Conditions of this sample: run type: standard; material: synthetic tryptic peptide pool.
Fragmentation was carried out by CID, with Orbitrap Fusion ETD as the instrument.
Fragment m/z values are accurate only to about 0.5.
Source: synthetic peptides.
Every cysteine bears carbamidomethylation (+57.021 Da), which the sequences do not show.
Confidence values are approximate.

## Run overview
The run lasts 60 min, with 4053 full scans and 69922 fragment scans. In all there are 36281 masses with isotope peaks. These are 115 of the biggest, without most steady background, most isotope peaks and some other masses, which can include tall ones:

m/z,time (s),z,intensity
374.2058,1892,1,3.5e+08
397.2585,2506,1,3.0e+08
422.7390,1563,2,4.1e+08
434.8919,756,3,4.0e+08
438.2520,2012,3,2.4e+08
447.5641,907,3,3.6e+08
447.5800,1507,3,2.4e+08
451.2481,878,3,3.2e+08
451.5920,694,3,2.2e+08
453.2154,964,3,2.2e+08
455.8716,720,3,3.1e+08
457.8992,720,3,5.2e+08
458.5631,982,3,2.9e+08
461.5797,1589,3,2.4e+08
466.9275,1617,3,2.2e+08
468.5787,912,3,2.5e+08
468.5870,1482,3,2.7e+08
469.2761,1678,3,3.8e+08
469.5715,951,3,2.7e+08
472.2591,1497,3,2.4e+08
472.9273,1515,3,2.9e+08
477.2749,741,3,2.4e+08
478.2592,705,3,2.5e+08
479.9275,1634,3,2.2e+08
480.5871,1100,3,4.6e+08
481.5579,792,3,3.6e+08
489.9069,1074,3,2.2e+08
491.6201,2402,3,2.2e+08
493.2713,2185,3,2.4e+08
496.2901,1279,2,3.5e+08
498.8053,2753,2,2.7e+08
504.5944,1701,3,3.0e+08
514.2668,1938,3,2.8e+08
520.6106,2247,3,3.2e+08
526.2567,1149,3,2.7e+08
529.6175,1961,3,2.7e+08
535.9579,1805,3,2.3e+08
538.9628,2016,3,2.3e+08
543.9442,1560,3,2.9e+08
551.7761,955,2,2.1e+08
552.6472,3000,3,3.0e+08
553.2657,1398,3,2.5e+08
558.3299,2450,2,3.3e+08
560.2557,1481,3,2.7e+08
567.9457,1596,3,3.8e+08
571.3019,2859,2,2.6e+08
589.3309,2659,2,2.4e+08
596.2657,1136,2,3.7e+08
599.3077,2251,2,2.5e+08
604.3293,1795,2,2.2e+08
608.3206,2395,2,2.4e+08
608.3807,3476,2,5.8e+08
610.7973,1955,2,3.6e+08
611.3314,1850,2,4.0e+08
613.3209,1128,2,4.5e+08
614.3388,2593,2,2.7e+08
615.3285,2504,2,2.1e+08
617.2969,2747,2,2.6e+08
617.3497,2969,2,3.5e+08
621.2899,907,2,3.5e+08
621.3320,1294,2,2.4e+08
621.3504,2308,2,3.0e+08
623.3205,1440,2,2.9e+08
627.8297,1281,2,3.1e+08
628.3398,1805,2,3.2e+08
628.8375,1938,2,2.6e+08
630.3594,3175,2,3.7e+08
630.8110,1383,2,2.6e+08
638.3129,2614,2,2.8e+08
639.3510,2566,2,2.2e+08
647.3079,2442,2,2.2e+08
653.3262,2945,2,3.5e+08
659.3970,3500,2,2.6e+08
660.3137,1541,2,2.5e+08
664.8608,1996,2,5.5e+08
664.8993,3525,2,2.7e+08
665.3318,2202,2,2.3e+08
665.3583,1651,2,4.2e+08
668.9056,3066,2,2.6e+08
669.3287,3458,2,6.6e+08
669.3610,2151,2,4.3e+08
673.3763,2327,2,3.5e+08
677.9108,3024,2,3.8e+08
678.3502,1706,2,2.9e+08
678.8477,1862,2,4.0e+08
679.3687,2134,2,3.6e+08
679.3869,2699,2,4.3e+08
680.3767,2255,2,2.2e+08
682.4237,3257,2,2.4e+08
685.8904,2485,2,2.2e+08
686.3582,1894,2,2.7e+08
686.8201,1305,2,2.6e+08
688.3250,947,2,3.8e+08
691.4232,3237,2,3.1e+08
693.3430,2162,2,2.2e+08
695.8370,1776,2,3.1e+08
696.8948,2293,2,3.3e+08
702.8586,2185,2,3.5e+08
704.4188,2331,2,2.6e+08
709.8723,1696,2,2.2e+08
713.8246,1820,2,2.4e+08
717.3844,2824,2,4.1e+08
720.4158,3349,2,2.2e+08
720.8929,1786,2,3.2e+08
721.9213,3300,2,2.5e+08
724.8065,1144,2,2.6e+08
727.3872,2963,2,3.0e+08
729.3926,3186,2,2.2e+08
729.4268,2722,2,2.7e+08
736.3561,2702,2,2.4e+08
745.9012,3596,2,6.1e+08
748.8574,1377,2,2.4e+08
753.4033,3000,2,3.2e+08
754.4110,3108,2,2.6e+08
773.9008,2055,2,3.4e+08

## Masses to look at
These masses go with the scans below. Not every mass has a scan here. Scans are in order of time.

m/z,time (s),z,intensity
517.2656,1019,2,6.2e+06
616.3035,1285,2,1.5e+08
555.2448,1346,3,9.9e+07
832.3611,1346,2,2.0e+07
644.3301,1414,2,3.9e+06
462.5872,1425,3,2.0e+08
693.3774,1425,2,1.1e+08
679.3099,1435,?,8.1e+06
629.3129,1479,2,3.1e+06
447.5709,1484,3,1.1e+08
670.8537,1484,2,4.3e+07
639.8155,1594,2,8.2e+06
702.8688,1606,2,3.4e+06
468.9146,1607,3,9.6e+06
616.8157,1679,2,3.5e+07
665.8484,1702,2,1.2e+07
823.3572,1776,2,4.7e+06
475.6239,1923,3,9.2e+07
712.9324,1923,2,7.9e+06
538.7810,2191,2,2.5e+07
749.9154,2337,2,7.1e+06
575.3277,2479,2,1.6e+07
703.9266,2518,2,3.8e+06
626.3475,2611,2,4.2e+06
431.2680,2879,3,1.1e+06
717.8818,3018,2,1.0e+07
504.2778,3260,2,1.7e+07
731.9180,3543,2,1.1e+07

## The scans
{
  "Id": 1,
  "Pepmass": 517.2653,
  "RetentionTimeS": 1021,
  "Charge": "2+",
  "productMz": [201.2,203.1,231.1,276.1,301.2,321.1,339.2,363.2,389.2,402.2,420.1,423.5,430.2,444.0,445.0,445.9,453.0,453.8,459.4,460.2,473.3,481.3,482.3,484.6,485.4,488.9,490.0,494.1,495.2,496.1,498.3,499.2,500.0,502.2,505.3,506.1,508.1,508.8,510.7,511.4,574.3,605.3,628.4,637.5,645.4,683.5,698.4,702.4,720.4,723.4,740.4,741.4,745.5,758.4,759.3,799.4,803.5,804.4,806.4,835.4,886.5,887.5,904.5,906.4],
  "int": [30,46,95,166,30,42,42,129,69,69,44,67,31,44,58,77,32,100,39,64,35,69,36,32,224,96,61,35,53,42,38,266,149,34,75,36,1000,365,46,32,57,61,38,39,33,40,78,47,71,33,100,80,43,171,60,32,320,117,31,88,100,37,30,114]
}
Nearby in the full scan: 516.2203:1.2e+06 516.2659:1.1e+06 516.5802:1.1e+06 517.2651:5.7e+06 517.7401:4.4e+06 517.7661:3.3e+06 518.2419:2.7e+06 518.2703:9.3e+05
Proposed sequence: TETQNALKE
Conf.: confident, 99%
Other contenders: nothing close
Peak assignments: a2 at 203.1 | b2 at 231.1 | y2 at 276.1 | y3 at 389.2 | parent-H2O++ at 508.1 | b6-NH3 at 628.4 | b6 at 645.4 | y6 at 702.4 | b7-H2O at 740.4 | b7 at 758.4 | b7 isotope at 759.3 | y7 at 803.5 | y7 isotope at 804.4 | b8 at 886.5 | b8 isotope at 887.5

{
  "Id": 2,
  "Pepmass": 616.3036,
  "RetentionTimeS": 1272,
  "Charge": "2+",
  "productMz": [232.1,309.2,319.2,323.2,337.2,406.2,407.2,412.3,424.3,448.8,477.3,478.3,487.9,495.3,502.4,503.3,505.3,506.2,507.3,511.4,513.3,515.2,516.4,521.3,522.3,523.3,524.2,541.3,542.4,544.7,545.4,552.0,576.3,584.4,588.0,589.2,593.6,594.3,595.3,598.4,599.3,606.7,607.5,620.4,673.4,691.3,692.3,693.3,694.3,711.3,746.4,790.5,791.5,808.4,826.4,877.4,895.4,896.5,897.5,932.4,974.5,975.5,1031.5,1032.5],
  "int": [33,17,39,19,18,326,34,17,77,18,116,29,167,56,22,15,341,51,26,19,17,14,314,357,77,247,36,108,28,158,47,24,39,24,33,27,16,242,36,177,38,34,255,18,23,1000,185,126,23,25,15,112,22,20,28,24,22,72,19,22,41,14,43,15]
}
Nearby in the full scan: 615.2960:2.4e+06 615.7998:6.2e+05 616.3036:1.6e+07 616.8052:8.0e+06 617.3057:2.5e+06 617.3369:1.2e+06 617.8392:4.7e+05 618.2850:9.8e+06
Proposed sequence: EAGPSVAVDSSGR
Conf.: confident, 99%
Other contenders: nothing close
Peak assignments: y2 at 232.1 | y3 at 319.2 | b4-H2O at 337.2 | y4 at 406.2 | y4 isotope at 407.2 | b5-H2O at 424.3 | y10++ at 487.9 | y11++ at 516.4 | y5 at 521.3 | y5 isotope at 522.3 | b6-H2O at 523.3 | b6-H2O isotope at 524.2 | b6 at 541.3 | b6 isotope at 542.4 | y12++ at 552.0 | b7-H2O at 594.3 | b7-H2O isotope at 595.3 | parent-H2O++ at 607.5 | y7-H2O at 673.4 | y7 at 691.3 | y7 isotope at 692.3 | b8 at 711.3 | y8 at 790.5 | y8 isotope at 791.5 | b9-H2O at 808.4 | b9 at 826.4 | y9 at 877.4 | b10-H2O at 895.4 | y10 at 974.5 | y10 isotope at 975.5 | y11 at 1031.5 | y11 isotope at 1032.5

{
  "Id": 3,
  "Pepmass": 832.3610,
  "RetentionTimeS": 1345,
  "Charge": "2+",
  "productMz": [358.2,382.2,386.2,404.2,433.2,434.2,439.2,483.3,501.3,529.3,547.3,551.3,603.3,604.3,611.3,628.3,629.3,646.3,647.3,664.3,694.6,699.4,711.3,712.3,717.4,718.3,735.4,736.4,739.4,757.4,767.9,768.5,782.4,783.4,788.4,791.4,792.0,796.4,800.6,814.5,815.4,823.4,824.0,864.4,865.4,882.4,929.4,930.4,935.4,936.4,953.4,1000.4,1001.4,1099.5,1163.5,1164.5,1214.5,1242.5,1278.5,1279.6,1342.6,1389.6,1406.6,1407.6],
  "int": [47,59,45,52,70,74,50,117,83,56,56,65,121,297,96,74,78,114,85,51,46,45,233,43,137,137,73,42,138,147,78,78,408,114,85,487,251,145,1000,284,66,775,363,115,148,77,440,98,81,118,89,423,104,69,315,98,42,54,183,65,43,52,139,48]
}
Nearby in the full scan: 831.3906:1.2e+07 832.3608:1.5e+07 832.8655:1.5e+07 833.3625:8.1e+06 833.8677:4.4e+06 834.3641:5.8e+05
Proposed sequence: EKQDYAFACEQM[Oxidation]K
Conf.: confident, 99%
Other contenders: nothing close
Peak assignments: a3 at 358.2 | b3 at 386.2 | y3-H2O at 404.2 | b4-H2O at 483.3 | b4 at 501.3 | y4 at 551.3 | b5-H2O at 646.3 | b5 at 664.3 | y5 at 711.3 | y5 isotope at 712.3 | b6-H2O at 717.4 | b6-NH3 at 718.3 | b6 at 735.4 | b6 isotope at 736.4 | y12++ at 767.9 | y6 at 782.4 | y6 isotope at 783.4 | parent-H2O++ at 823.4 | b7-H2O at 864.4 | b7-NH3 at 865.4 | b7 at 882.4 | y7 at 929.4 | y7 isotope at 930.4 | b8-H2O at 935.4 | b8-NH3 at 936.4 | b8 at 953.4 | y8 at 1000.4 | y8 isotope at 1001.4 | y9 at 1163.5 | y9 isotope at 1164.5 | a10 at 1214.5 | b10 at 1242.5 | y10 at 1278.5 | y10 isotope at 1279.6 | a11 at 1342.6 | y11-NH3 at 1389.6 | y11 at 1406.6 | y11 isotope at 1407.6

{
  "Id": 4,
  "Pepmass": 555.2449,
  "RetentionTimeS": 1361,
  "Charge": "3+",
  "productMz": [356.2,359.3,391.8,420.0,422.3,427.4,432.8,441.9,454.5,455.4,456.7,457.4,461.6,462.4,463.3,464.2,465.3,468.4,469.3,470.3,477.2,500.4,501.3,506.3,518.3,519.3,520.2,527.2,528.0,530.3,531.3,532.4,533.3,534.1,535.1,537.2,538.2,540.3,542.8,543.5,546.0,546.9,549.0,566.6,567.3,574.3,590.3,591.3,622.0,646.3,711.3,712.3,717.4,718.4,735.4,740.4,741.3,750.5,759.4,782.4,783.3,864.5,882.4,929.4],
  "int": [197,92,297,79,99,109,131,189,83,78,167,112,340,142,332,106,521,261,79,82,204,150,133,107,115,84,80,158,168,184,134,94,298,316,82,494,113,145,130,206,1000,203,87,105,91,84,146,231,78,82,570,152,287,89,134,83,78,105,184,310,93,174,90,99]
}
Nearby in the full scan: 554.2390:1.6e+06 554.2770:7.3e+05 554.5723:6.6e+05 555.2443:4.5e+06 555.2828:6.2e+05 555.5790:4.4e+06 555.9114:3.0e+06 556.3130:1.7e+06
Same neutral mass as scan 3, in a different charge state and at about the same time. Shared peaks include that scan's b6, b7, y5, y6 and y7.
Proposed sequence: EKQDYAFACEQM[Oxidation]K
Conf.: confident, 99%
Other contenders: nothing close
Peak assignments: y6++ at 391.8 | y3 at 422.3 | b7++ at 441.9 | y7++ at 465.3 | b8++ at 477.2 | b10++ at 622.0 | b5-H2O at 646.3 | y5 at 711.3 | y5 isotope at 712.3 | b6 at 735.4 | y6 at 782.4 | y6 isotope at 783.3 | b7 at 882.4 | y7 at 929.4

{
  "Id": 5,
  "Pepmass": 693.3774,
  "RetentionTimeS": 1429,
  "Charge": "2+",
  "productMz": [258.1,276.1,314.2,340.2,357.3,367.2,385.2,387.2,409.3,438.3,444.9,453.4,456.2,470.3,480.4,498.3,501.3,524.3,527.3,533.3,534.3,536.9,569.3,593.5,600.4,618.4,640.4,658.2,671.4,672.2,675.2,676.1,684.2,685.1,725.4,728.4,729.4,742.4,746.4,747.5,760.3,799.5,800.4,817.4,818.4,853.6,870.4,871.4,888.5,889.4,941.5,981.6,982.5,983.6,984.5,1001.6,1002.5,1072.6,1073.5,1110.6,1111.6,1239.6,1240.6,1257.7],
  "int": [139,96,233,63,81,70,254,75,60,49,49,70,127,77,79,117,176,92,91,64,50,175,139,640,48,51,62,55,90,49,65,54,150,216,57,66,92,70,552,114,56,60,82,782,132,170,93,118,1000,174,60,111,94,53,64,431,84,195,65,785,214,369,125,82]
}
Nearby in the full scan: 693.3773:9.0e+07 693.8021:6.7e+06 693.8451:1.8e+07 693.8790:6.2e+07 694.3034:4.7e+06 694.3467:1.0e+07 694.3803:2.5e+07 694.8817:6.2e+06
Proposed sequence: AELALAAGRQEEK
Conf.: confident, 99%
Other contenders: nothing close
Peak assignments: y2-H2O at 258.1 | y2 at 276.1 | b3 at 314.2 | a4 at 357.3 | b4-H2O at 367.2 | b4 at 385.2 | y3-H2O at 387.2 | y7++ at 409.3 | y8++ at 444.9 | a5 at 470.3 | b5-H2O at 480.4 | b5 at 498.3 | y9++ at 501.3 | y4 at 533.3 | y10++ at 536.9 | b6 at 569.3 | y11++ at 593.5 | b7 at 640.4 | y5-H2O at 671.4 | y5-H2O isotope at 672.2 | parent-H2O++ at 684.2 | y6-H2O at 728.4 | y6-NH3 at 729.4 | y6 at 746.4 | y6 isotope at 747.5 | y7-H2O at 799.5 | y7-NH3 at 800.4 | y7 at 817.4 | y7 isotope at 818.4 | b9 at 853.6 | y8-H2O at 870.4 | y8-NH3 at 871.4 | y8 at 888.5 | y8 isotope at 889.4 | b10 at 981.6 | y9-NH3 at 984.5 | y9 at 1001.6 | y9 isotope at 1002.5 | y10 at 1072.6 | y10 isotope at 1073.5 | b11 at 1110.6 | b11 isotope at 1111.6 | b12 at 1239.6 | b12 isotope at 1240.6

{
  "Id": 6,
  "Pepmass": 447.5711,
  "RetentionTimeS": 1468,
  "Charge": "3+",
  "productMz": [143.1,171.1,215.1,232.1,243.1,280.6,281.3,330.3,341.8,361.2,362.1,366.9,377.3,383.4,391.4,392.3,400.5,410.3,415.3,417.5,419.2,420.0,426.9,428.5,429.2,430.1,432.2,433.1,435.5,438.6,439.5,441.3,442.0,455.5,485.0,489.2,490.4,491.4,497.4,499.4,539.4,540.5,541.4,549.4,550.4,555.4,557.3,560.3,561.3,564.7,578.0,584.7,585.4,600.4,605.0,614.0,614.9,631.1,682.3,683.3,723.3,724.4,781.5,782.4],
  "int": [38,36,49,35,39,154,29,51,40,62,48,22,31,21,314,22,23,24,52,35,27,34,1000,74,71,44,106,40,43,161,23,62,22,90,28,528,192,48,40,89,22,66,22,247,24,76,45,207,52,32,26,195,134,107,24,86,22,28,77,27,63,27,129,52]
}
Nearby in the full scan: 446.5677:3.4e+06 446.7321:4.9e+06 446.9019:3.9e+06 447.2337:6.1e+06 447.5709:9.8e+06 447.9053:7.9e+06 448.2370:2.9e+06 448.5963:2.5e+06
Proposed sequence: RPLDEAVAGAEGR
Conf.: confident, 99%
Other contenders: nothing close
Peak assignments: y2-NH3 at 215.1 | y2 at 232.1 | y6++ at 280.6 | y7++ at 330.3 | y3 at 361.2 | b7++ at 391.4 | b8++ at 426.9 | y4 at 432.2 | y4 isotope at 433.1 | b9++ at 455.5 | y5 at 489.2 | y6 at 560.3 | y6 isotope at 561.3 | b6 at 682.3 | b6 isotope at 683.3 | b7 at 781.5 | b7 isotope at 782.4

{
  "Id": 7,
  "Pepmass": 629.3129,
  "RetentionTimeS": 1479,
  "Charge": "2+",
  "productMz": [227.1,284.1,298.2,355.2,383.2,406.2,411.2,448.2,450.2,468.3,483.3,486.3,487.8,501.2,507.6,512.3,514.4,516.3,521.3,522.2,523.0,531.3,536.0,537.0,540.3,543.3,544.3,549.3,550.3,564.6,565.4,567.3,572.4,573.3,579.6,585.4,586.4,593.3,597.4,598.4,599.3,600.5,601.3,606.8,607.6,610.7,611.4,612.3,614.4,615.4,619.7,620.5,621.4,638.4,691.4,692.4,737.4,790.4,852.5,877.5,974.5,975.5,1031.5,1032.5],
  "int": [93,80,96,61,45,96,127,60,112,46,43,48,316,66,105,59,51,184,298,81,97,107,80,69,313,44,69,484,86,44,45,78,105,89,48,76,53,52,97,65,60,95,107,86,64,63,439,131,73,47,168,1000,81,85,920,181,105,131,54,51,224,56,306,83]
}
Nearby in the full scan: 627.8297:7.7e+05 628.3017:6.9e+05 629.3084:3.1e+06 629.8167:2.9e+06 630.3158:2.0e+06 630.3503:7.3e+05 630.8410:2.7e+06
Relative to scan 2, the neutral mass is about 26.02 Da heavier. Recurring here: that scan's y5, y7, y8, y9, y10, y10++, y11 and y11++. Shifted by that mass: scan 2's b6 to 567.3, b8 to 737.4, b9 to 852.5.
Proposed sequence: [Delta:H(2)C(2)]-EAGPSVAVDSSGR
Conf.: probable, 85%
Other contenders: nothing close
Peak assignments: b2 at 227.1 | b3 at 284.1 | y4 at 406.2 | b5-H2O at 450.2 | b5 at 468.3 | y10++ at 487.8 | y11++ at 516.3 | y5 at 521.3 | y5 isotope at 522.2 | b6-H2O at 549.3 | b6-H2O isotope at 550.3 | b6 at 567.3 | b7 at 638.4 | y7 at 691.4 | y7 isotope at 692.4 | b8 at 737.4 | y8 at 790.4 | b9 at 852.5 | y9 at 877.5 | y10 at 974.5 | y10 isotope at 975.5 | y11 at 1031.5 | y11 isotope at 1032.5

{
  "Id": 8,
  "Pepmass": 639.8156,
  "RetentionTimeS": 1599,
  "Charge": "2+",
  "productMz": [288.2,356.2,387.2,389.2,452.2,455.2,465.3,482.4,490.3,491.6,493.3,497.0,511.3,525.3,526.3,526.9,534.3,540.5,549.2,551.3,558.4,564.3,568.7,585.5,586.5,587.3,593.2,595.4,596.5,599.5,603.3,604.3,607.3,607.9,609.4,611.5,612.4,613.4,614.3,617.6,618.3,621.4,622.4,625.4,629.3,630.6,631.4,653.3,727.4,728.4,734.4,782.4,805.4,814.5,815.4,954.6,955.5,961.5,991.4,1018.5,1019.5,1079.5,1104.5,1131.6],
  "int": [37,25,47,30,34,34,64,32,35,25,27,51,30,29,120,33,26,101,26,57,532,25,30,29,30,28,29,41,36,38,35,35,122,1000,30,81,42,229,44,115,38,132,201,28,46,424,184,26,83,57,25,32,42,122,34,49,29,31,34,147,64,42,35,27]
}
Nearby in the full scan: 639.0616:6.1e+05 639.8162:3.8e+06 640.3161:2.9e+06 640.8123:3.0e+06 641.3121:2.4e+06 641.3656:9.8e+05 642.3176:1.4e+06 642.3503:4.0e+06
Proposed sequence: YPGM[Oxidation]SNPEVIR
Conf.: confident, 99%
Other contenders: nothing close
Peak assignments: y2 at 288.2 | y3 at 387.2 | b4 at 465.3 | b5-H2O at 534.3 | y10++ at 558.4 | y5-H2O at 595.4 | y5 at 613.4 | y5 isotope at 614.3 | parent-H2O++ at 630.6 | y6 at 727.4 | y7 at 814.5 | y7 isotope at 815.4 | y8 at 961.5 | b9 at 991.4 | y9 at 1018.5 | y9 isotope at 1019.5 | b10 at 1104.5

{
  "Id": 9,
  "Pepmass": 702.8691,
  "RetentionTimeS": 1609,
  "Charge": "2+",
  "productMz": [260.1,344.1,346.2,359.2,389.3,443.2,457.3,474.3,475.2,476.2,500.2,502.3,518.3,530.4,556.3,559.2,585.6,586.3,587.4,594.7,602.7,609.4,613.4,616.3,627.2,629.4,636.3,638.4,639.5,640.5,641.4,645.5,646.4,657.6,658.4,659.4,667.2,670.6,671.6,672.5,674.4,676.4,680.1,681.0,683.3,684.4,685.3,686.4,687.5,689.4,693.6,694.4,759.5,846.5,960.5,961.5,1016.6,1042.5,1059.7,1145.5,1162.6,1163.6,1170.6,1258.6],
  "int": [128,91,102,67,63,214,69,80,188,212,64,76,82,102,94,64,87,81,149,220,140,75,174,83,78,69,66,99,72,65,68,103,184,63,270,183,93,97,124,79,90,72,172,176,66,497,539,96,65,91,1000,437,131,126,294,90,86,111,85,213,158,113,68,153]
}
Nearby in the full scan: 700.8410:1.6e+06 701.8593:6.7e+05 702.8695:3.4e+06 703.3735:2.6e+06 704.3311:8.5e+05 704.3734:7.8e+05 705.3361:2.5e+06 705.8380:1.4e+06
Proposed sequence: ESEVNSLKEEIK
Conf.: confident, 99%
Other contenders: nothing close
Peak assignments: y2 at 260.1 | b3 at 346.2 | y3 at 389.3 | y4 at 518.3 | y9++ at 530.4 | b5 at 559.2 | y11++ at 638.4 | y5 at 646.4 | parent-H2O++ at 693.6 | y6 at 759.5 | y7 at 846.5 | y8 at 960.5 | y8 isotope at 961.5 | b9 at 1016.6 | y9-NH3 at 1042.5 | y9 at 1059.7 | b10 at 1145.5 | y10-H2O at 1170.6 | b11 at 1258.6

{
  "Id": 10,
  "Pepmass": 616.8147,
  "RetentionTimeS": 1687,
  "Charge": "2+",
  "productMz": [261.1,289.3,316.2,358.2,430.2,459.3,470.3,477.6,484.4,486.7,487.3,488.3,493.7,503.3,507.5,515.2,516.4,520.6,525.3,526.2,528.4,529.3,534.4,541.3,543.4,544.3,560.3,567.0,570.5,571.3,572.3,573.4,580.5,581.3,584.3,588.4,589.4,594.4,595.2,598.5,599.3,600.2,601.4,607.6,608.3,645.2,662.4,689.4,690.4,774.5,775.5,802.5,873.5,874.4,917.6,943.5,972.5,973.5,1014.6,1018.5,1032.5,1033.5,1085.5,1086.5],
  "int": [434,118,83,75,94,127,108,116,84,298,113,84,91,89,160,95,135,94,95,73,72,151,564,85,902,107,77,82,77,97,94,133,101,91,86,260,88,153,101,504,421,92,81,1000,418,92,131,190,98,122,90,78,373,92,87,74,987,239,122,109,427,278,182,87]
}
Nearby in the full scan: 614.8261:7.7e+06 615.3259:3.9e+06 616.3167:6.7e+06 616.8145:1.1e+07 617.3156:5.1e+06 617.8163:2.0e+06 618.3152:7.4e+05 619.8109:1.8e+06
Proposed sequence: SRGEGTGEVVLE
Conf.: confident, 99%
Other contenders: nothing close
Peak assignments: y2 at 261.1 | b4 at 430.2 | y4 at 459.3 | b5-NH3 at 470.3 | b5 at 487.3 | b11++ at 543.4 | a6 at 560.3 | b6-NH3 or y5-NH3 at 571.3 | y11++ at 573.4 | y5 or b6 at 588.4 | parent-H2O++ at 607.6 | b7 or y6 at 645.2 | b8 at 774.5 | b9 at 873.5 | b9 isotope at 874.4 | b10 at 972.5 | b10 isotope at 973.5 | b11 at 1085.5 | b11 isotope at 1086.5

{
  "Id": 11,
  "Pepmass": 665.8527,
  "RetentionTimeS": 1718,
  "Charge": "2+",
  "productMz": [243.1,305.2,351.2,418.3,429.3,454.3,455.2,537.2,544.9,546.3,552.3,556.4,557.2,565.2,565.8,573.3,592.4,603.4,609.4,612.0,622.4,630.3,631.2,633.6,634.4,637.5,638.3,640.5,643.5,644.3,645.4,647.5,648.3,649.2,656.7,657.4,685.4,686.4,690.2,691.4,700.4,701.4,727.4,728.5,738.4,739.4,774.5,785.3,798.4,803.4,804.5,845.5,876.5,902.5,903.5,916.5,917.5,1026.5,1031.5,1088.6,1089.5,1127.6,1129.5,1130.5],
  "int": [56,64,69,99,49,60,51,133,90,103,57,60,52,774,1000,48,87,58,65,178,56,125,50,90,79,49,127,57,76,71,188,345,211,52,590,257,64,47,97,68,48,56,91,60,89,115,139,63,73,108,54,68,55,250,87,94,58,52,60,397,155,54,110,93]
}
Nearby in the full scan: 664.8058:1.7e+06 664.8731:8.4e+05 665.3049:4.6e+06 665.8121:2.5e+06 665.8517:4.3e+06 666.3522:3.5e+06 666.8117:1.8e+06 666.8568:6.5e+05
Proposed sequence: LQ[Deamidated]GEGAEVQLTGK
Conf.: confident, 98%
Other contenders: nothing close
Peak assignments: b2 at 243.1 | y3 at 305.2 | y4 at 418.3 | b4 at 429.3 | y11++ at 544.9 | y5 at 546.3 | b6 at 557.2 | y12++ at 609.4 | y6 at 645.4 | parent-H2O++ at 656.7 | y7 at 774.5 | b8 at 785.3 | y8 at 845.5 | y9 at 902.5 | y9 isotope at 903.5 | b10 at 1026.5 | y10 at 1031.5 | y11 at 1088.6 | y11 isotope at 1089.5 | b11 at 1127.6

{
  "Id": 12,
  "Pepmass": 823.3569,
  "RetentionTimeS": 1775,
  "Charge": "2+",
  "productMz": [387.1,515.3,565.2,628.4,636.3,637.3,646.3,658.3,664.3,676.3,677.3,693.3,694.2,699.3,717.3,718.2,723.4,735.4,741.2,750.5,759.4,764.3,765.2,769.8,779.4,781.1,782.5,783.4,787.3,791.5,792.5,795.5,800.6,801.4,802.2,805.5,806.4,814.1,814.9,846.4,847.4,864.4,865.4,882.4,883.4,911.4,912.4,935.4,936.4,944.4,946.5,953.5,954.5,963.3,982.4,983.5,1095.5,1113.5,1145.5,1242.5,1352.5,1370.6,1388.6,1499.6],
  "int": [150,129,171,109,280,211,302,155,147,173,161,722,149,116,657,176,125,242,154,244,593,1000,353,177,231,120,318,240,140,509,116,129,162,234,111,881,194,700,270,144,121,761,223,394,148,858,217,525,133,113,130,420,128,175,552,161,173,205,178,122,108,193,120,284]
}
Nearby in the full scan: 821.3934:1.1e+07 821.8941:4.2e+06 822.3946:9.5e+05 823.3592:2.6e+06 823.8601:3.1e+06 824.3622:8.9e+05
Proposed sequence: not identified

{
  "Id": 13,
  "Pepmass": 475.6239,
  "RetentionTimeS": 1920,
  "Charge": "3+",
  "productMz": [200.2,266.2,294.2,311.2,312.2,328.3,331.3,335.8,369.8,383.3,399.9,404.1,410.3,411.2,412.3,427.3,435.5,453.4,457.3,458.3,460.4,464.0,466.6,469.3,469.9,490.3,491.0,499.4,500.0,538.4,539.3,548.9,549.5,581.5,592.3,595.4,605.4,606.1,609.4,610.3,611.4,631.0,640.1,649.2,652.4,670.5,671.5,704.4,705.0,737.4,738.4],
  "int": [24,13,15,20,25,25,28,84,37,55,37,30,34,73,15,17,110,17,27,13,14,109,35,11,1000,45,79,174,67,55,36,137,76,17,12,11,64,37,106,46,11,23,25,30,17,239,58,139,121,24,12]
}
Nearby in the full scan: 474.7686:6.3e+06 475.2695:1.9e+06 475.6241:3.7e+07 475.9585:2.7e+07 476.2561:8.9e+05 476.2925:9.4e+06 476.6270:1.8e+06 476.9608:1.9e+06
Proposed sequence: QSIVQAKPLEIAK
Conf.: confident, 99%
Other contenders: nothing close
Peak assignments: b3-H2O at 311.2 | b3-NH3 at 312.2 | y3 at 331.3 | y6++ at 335.8 | y7++ at 399.9 | b4-H2O at 410.3 | b4-NH3 at 411.2 | b4-NH3 isotope at 412.3 | y8++ at 435.5 | parent-H2O+++ at 469.9 | y9++ at 499.4 | b5-H2O at 538.4 | y10++ at 548.9 | y11++ at 605.4 | b6-H2O at 609.4 | y6 at 670.5 | y6 isotope at 671.5

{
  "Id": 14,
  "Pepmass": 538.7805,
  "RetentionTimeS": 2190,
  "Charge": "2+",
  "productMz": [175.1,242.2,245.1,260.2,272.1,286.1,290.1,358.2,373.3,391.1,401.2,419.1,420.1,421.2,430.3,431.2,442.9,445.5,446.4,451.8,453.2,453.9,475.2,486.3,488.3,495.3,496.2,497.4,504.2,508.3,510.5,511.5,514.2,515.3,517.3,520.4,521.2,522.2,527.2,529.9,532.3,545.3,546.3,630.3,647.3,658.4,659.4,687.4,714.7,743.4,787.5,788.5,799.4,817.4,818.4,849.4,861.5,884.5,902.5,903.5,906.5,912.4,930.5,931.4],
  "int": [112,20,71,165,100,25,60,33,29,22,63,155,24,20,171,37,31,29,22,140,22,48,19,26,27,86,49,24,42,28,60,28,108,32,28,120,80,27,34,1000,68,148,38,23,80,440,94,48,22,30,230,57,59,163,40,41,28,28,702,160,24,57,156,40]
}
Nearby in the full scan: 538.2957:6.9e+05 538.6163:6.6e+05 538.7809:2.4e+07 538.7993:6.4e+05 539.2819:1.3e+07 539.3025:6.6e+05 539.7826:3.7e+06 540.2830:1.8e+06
Proposed sequence: SSDELDGIIK
Conf.: confident, 99%
Other contenders: nothing close
Peak assignments: b2 at 175.1 | y2-H2O at 242.2 | y2 at 260.2 | b3-H2O at 272.1 | b3 at 290.1 | y3 at 373.3 | a4 at 391.1 | b4-H2O at 401.2 | b4 at 419.1 | b4 isotope at 420.1 | y4 at 430.3 | y4 isotope at 431.2 | y8++ at 451.8 | y9++ at 495.3 | a5 at 504.2 | b5-H2O at 514.2 | b5-H2O isotope at 515.3 | parent-H2O++ at 529.9 | b5 at 532.3 | y5 at 545.3 | y5 isotope at 546.3 | b6 at 647.3 | y6 at 658.4 | y6 isotope at 659.4 | y7 at 787.5 | y7 isotope at 788.5 | b8-H2O at 799.4 | b8 at 817.4 | b8 isotope at 818.4 | y8-H2O at 884.5 | y8 at 902.5 | y8 isotope at 903.5 | b9-H2O at 912.4 | b9 at 930.5 | b9 isotope at 931.4

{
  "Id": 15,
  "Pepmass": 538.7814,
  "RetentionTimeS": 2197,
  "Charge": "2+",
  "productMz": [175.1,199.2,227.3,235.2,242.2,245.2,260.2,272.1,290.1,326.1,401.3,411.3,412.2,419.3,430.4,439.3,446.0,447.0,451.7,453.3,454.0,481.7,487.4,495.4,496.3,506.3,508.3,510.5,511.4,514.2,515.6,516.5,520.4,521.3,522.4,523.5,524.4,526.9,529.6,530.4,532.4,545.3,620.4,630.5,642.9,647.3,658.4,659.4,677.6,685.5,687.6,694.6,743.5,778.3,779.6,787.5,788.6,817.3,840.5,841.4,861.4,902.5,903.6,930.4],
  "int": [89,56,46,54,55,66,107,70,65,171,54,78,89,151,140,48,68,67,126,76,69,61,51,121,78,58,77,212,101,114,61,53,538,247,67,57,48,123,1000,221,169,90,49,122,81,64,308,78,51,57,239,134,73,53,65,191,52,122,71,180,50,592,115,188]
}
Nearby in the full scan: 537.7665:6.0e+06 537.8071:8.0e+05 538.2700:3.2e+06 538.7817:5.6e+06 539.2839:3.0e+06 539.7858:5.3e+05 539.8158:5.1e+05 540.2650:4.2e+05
Same precursor as scan 14 and at about the same time. Shared peaks include that scan's y2, y4, y5, y6, y7, y8, y8++ and y9++.
Proposed sequence: SSDELDGIIK
Conf.: confident, 99%
Other contenders: nothing close
Peak assignments: b2 at 175.1 | y2-H2O at 242.2 | y2 at 260.2 | b3-H2O at 272.1 | b3 at 290.1 | b4-H2O at 401.3 | y4-H2O at 412.2 | b4 at 419.3 | y4 at 430.4 | y8++ at 451.7 | y9++ at 495.4 | b5-H2O at 514.2 | parent-H2O++ at 529.6 | b5 at 532.4 | y5 at 545.3 | b6 at 647.3 | y6 at 658.4 | y6 isotope at 659.4 | y7 at 787.5 | y7 isotope at 788.6 | b8 at 817.3 | y8 at 902.5 | y8 isotope at 903.6 | b9 at 930.4

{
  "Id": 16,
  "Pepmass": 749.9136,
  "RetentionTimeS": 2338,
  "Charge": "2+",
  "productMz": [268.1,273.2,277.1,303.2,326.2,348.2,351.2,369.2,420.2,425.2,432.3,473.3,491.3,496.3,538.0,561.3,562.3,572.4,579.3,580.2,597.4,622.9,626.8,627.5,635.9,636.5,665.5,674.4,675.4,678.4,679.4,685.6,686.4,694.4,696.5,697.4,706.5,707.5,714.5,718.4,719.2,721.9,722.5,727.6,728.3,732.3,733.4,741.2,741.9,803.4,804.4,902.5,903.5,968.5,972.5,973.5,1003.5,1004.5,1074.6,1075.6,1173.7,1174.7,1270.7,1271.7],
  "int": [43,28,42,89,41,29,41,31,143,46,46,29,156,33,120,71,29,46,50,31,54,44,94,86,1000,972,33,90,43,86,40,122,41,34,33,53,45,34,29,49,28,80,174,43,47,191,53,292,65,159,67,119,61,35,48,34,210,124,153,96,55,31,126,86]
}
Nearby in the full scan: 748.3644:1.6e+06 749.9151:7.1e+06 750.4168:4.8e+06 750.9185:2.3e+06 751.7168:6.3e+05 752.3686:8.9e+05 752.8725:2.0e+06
Proposed sequence: [Acetyl]-SVPVATVELEEKR
Conf.: probable, 85%
Other contenders: nothing close
Peak assignments: y2 at 303.2 | b3 at 326.2 | b4 at 425.2 | y3 at 432.3 | b5 at 496.3 | y9++ at 538.0 | y4 at 561.3 | y4 isotope at 562.3 | b6-H2O at 579.3 | b6 at 597.4 | y11-H2O++ at 626.8 | y11++ at 635.9 | y5 at 674.4 | y5 isotope at 675.4 | b7-H2O at 678.4 | b7-H2O isotope at 679.4 | y12++ at 685.6 | b7 at 696.5 | parent-H2O++ at 741.2 | y6 at 803.4 | y6 isotope at 804.4 | y7 at 902.5 | y7 isotope at 903.5 | y8 at 1003.5 | y8 isotope at 1004.5 | y9 at 1074.6 | y9 isotope at 1075.6 | y10 at 1173.7 | y10 isotope at 1174.7 | y11 at 1270.7 | y11 isotope at 1271.7

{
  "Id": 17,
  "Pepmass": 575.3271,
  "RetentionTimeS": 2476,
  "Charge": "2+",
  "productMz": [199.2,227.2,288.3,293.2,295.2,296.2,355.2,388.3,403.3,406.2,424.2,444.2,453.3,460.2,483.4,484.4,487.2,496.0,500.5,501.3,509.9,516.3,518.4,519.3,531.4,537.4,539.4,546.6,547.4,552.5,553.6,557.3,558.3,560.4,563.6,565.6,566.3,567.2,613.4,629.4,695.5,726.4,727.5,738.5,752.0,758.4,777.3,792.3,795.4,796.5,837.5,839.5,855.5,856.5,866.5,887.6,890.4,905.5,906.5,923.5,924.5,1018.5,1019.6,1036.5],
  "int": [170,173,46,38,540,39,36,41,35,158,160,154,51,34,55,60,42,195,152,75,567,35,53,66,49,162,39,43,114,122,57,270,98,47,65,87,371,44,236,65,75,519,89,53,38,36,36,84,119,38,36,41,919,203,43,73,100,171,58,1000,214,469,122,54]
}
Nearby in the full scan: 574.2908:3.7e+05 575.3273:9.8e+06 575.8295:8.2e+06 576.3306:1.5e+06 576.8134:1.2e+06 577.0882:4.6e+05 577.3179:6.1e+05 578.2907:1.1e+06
Proposed sequence: IIKEEIEYL
Conf.: confident, 99%
Other contenders: nothing close
Peak assignments: a2 at 199.2 | b2 at 227.2 | y2 at 295.2 | b3 at 355.2 | y3-H2O at 406.2 | y3 at 424.2 | b4 at 484.4 | b8++ or y8-H2O++ at 509.9 | y4-H2O at 519.3 | y4 at 537.4 | parent-H2O++ at 566.3 | b5 at 613.4 | b6 at 726.4 | b6 isotope at 727.5 | y6-H2O at 777.3 | y6 at 795.4 | y6 isotope at 796.5 | b7-H2O at 837.5 | b7 at 855.5 | b7 isotope at 856.5 | y7-H2O at 905.5 | y7 at 923.5 | y7 isotope at 924.5 | b8 at 1018.5 | y8 at 1036.5

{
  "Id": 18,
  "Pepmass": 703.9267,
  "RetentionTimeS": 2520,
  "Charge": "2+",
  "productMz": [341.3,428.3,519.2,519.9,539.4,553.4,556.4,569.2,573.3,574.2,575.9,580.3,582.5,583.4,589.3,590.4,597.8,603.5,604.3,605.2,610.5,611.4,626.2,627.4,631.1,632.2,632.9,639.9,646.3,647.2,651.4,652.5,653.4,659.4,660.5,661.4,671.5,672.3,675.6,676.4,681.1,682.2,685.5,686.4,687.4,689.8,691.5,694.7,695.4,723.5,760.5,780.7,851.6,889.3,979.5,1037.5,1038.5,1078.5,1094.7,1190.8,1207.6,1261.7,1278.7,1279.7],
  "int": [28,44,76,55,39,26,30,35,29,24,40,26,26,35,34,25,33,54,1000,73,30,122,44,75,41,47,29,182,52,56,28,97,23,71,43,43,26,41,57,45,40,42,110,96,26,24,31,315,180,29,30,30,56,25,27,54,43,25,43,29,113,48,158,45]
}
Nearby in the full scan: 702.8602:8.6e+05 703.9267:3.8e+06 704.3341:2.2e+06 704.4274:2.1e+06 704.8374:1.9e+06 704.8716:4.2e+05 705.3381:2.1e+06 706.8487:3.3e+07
Proposed sequence: no reliable match

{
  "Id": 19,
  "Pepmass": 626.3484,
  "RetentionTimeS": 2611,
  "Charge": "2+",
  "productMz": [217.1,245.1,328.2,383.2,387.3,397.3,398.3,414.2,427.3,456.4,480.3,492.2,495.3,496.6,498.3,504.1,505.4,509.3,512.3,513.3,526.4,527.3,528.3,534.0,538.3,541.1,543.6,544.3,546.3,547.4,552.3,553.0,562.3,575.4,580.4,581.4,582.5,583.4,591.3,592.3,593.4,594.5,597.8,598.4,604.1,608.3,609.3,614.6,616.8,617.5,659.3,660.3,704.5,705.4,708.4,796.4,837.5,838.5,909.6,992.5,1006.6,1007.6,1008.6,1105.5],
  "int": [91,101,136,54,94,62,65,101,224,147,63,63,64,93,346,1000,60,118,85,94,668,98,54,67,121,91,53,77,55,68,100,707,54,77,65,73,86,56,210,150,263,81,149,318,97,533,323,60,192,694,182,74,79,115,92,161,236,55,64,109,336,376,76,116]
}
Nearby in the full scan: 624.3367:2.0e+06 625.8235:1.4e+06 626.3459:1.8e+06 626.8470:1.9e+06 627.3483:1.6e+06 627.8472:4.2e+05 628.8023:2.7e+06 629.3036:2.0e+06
Proposed sequence: FPGIEDHPVLK
Conf.: probable, 90%
Other contenders: nothing close
Peak assignments: a2 at 217.1 | b2 at 245.1 | a4 at 387.3 | b4-H2O at 397.3 | b4-NH3 at 398.3 | y4 at 456.4 | y9-H2O++ at 495.3 | y9++ at 504.1 | b5 at 544.3 | y10++ at 553.0 | y5-H2O at 575.4 | y5 at 593.4 | y5 isotope at 594.5 | parent-H2O++ at 617.5 | b6 at 659.3 | b6 isotope at 660.3 | y6 at 708.4 | b7 at 796.4 | y7 at 837.5 | y7 isotope at 838.5 | b9 at 992.5 | y9 at 1007.6 | y9 isotope at 1008.6 | b10 at 1105.5

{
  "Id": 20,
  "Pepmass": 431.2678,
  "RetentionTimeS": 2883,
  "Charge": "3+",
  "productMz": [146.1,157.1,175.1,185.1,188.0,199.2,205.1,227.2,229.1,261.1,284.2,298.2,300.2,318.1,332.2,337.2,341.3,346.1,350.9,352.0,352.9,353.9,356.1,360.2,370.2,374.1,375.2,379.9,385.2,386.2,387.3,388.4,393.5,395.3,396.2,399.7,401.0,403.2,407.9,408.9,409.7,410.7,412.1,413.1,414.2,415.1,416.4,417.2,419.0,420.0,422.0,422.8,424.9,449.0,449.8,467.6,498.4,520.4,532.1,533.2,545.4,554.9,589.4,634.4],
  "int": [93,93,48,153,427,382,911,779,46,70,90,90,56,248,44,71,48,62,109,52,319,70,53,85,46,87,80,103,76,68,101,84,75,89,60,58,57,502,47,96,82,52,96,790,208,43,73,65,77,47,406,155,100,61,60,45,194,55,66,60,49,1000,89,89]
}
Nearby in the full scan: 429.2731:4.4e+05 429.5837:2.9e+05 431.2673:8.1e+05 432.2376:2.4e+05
Proposed sequence: none found

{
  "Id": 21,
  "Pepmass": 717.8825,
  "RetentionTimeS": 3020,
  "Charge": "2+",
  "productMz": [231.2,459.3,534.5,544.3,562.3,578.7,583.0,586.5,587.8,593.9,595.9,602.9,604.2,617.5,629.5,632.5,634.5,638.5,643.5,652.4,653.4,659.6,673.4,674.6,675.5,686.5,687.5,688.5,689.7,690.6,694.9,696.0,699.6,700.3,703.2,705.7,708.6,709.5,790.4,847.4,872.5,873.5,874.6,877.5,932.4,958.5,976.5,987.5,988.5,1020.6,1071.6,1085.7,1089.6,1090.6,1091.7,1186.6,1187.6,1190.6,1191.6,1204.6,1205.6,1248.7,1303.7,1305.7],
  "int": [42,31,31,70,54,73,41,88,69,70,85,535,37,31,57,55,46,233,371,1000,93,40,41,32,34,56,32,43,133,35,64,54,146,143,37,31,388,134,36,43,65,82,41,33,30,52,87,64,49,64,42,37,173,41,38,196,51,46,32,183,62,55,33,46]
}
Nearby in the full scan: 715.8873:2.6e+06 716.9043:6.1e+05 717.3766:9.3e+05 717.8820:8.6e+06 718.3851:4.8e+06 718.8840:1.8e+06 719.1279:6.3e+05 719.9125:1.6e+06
Proposed sequence: ETLAFREELDVL
Conf.: probable, 95%
Other contenders: nothing close
Peak assignments: y4 at 459.3 | b5-H2O at 544.3 | b5 at 562.3 | y10++ or b10++ at 602.9 | b11-H2O++ at 643.5 | b11++ at 652.4 | parent-H2O++ at 708.6 | b7 at 847.4 | y7 at 873.5 | y7 isotope at 874.6 | b8-H2O at 958.5 | b8 at 976.5 | y8 at 1020.6 | b9-H2O at 1071.6 | b9 at 1089.6 | b9 isotope at 1090.6 | b10-H2O at 1186.6 | b10 or y10 at 1204.6 | b11 at 1303.7 | y11 at 1305.7

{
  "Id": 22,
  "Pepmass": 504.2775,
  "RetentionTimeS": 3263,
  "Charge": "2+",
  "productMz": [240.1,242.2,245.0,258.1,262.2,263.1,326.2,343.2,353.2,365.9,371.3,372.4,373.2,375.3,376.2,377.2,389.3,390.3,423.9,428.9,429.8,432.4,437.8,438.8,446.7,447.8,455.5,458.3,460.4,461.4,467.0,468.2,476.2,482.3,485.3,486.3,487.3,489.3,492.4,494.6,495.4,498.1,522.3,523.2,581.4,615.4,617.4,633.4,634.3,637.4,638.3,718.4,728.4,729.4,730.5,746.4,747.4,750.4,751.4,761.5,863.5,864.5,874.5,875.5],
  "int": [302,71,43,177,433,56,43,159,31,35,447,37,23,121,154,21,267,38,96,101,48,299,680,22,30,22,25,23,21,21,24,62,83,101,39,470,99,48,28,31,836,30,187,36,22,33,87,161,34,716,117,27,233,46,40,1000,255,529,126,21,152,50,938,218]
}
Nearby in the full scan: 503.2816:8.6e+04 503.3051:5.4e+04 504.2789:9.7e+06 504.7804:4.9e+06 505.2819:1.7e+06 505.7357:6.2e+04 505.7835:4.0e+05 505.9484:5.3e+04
Proposed sequence: GSLLDFLKD
Conf.: confident, 99%
Other contenders: nothing close
Peak assignments: b3-H2O at 240.1 | y2-NH3 at 245.0 | b3 at 258.1 | y2 at 262.2 | b4-H2O at 353.2 | b4 at 371.3 | b4 isotope at 372.4 | y3 at 375.3 | y7++ at 432.4 | b8++ at 437.8 | a5 at 458.3 | b5-H2O at 468.2 | b5 at 486.3 | b5 isotope at 487.3 | parent-H2O++ at 495.4 | y4 at 522.3 | y4 isotope at 523.2 | b6-H2O at 615.4 | b6 at 633.4 | b6 isotope at 634.3 | y5 at 637.4 | y5 isotope at 638.3 | a7 at 718.4 | b7-H2O at 728.4 | b7-H2O isotope at 729.4 | b7 at 746.4 | b7 isotope at 747.4 | y6 at 750.4 | y6 isotope at 751.4 | y7 at 863.5 | y7 isotope at 864.5 | b8 at 874.5 | b8 isotope at 875.5

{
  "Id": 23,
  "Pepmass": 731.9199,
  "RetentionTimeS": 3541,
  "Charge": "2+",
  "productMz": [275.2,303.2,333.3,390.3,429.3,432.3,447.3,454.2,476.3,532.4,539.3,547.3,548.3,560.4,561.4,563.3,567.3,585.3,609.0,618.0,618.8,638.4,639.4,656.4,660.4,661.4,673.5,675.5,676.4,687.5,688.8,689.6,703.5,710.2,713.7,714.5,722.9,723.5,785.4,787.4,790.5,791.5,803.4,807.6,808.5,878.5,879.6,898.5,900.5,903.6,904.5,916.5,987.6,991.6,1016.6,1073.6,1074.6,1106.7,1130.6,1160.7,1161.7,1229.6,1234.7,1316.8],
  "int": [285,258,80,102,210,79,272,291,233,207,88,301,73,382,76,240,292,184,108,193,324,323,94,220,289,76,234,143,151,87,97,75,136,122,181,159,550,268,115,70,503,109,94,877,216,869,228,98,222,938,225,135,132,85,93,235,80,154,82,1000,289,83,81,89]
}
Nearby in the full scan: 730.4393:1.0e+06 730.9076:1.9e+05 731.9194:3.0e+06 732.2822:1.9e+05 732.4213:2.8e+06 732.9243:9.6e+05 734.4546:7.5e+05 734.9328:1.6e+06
Proposed sequence: [Delta:H(2)C(2)]-IYSGILNLSDITK
Conf.: probable, 85%
Other contenders: nothing close
Peak assignments: a2 at 275.2 | b2 at 303.2 | b3 at 390.3 | b4-H2O at 429.3 | b4 at 447.3 | y4 at 476.3 | a5 at 532.4 | b5 at 560.4 | b5 isotope at 561.4 | y5 at 563.3 | b6 at 673.5 | y6 at 676.4 | parent-H2O++ at 722.9 | b7 at 787.4 | y7 at 790.5 | y7 isotope at 791.5 | b8 at 900.5 | y8 at 903.6 | y8 isotope at 904.5 | b9 at 987.6 | y9 at 1016.6 | y10 at 1073.6 | y11 at 1160.7 | y11 isotope at 1161.7 | b12 at 1316.8

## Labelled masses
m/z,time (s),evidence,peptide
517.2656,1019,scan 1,TETQNALKE
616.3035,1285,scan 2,EAGPSVAVDSSGR
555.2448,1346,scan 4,EKQDYAFACEQM[Oxidation]K
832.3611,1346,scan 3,EKQDYAFACEQM[Oxidation]K
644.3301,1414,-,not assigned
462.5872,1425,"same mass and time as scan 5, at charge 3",AELALAAGRQEEK
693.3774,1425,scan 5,AELALAAGRQEEK
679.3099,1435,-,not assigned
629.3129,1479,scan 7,[Delta:H(2)C(2)]-EAGPSVAVDSSGR
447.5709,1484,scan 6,RPLDEAVAGAEGR
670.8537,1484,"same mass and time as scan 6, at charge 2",RPLDEAVAGAEGR
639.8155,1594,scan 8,YPGM[Oxidation]SNPEVIR
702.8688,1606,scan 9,ESEVNSLKEEIK
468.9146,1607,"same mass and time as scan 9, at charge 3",ESEVNSLKEEIK
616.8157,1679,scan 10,SRGEGTGEVVLE
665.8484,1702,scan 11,LQ[Deamidated]GEGAEVQLTGK
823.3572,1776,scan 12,not assigned
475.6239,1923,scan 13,QSIVQAKPLEIAK
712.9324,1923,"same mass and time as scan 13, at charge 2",QSIVQAKPLEIAK
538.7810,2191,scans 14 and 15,SSDELDGIIK
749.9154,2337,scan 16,[Acetyl]-SVPVATVELEEKR
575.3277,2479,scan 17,IIKEEIEYL
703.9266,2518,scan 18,not assigned
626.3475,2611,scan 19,FPGIEDHPVLK
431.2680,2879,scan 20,not assigned
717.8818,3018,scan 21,ETLAFREELDVL
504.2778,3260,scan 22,GSLLDFLKD
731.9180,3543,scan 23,[Delta:H(2)C(2)]-IYSGILNLSDITK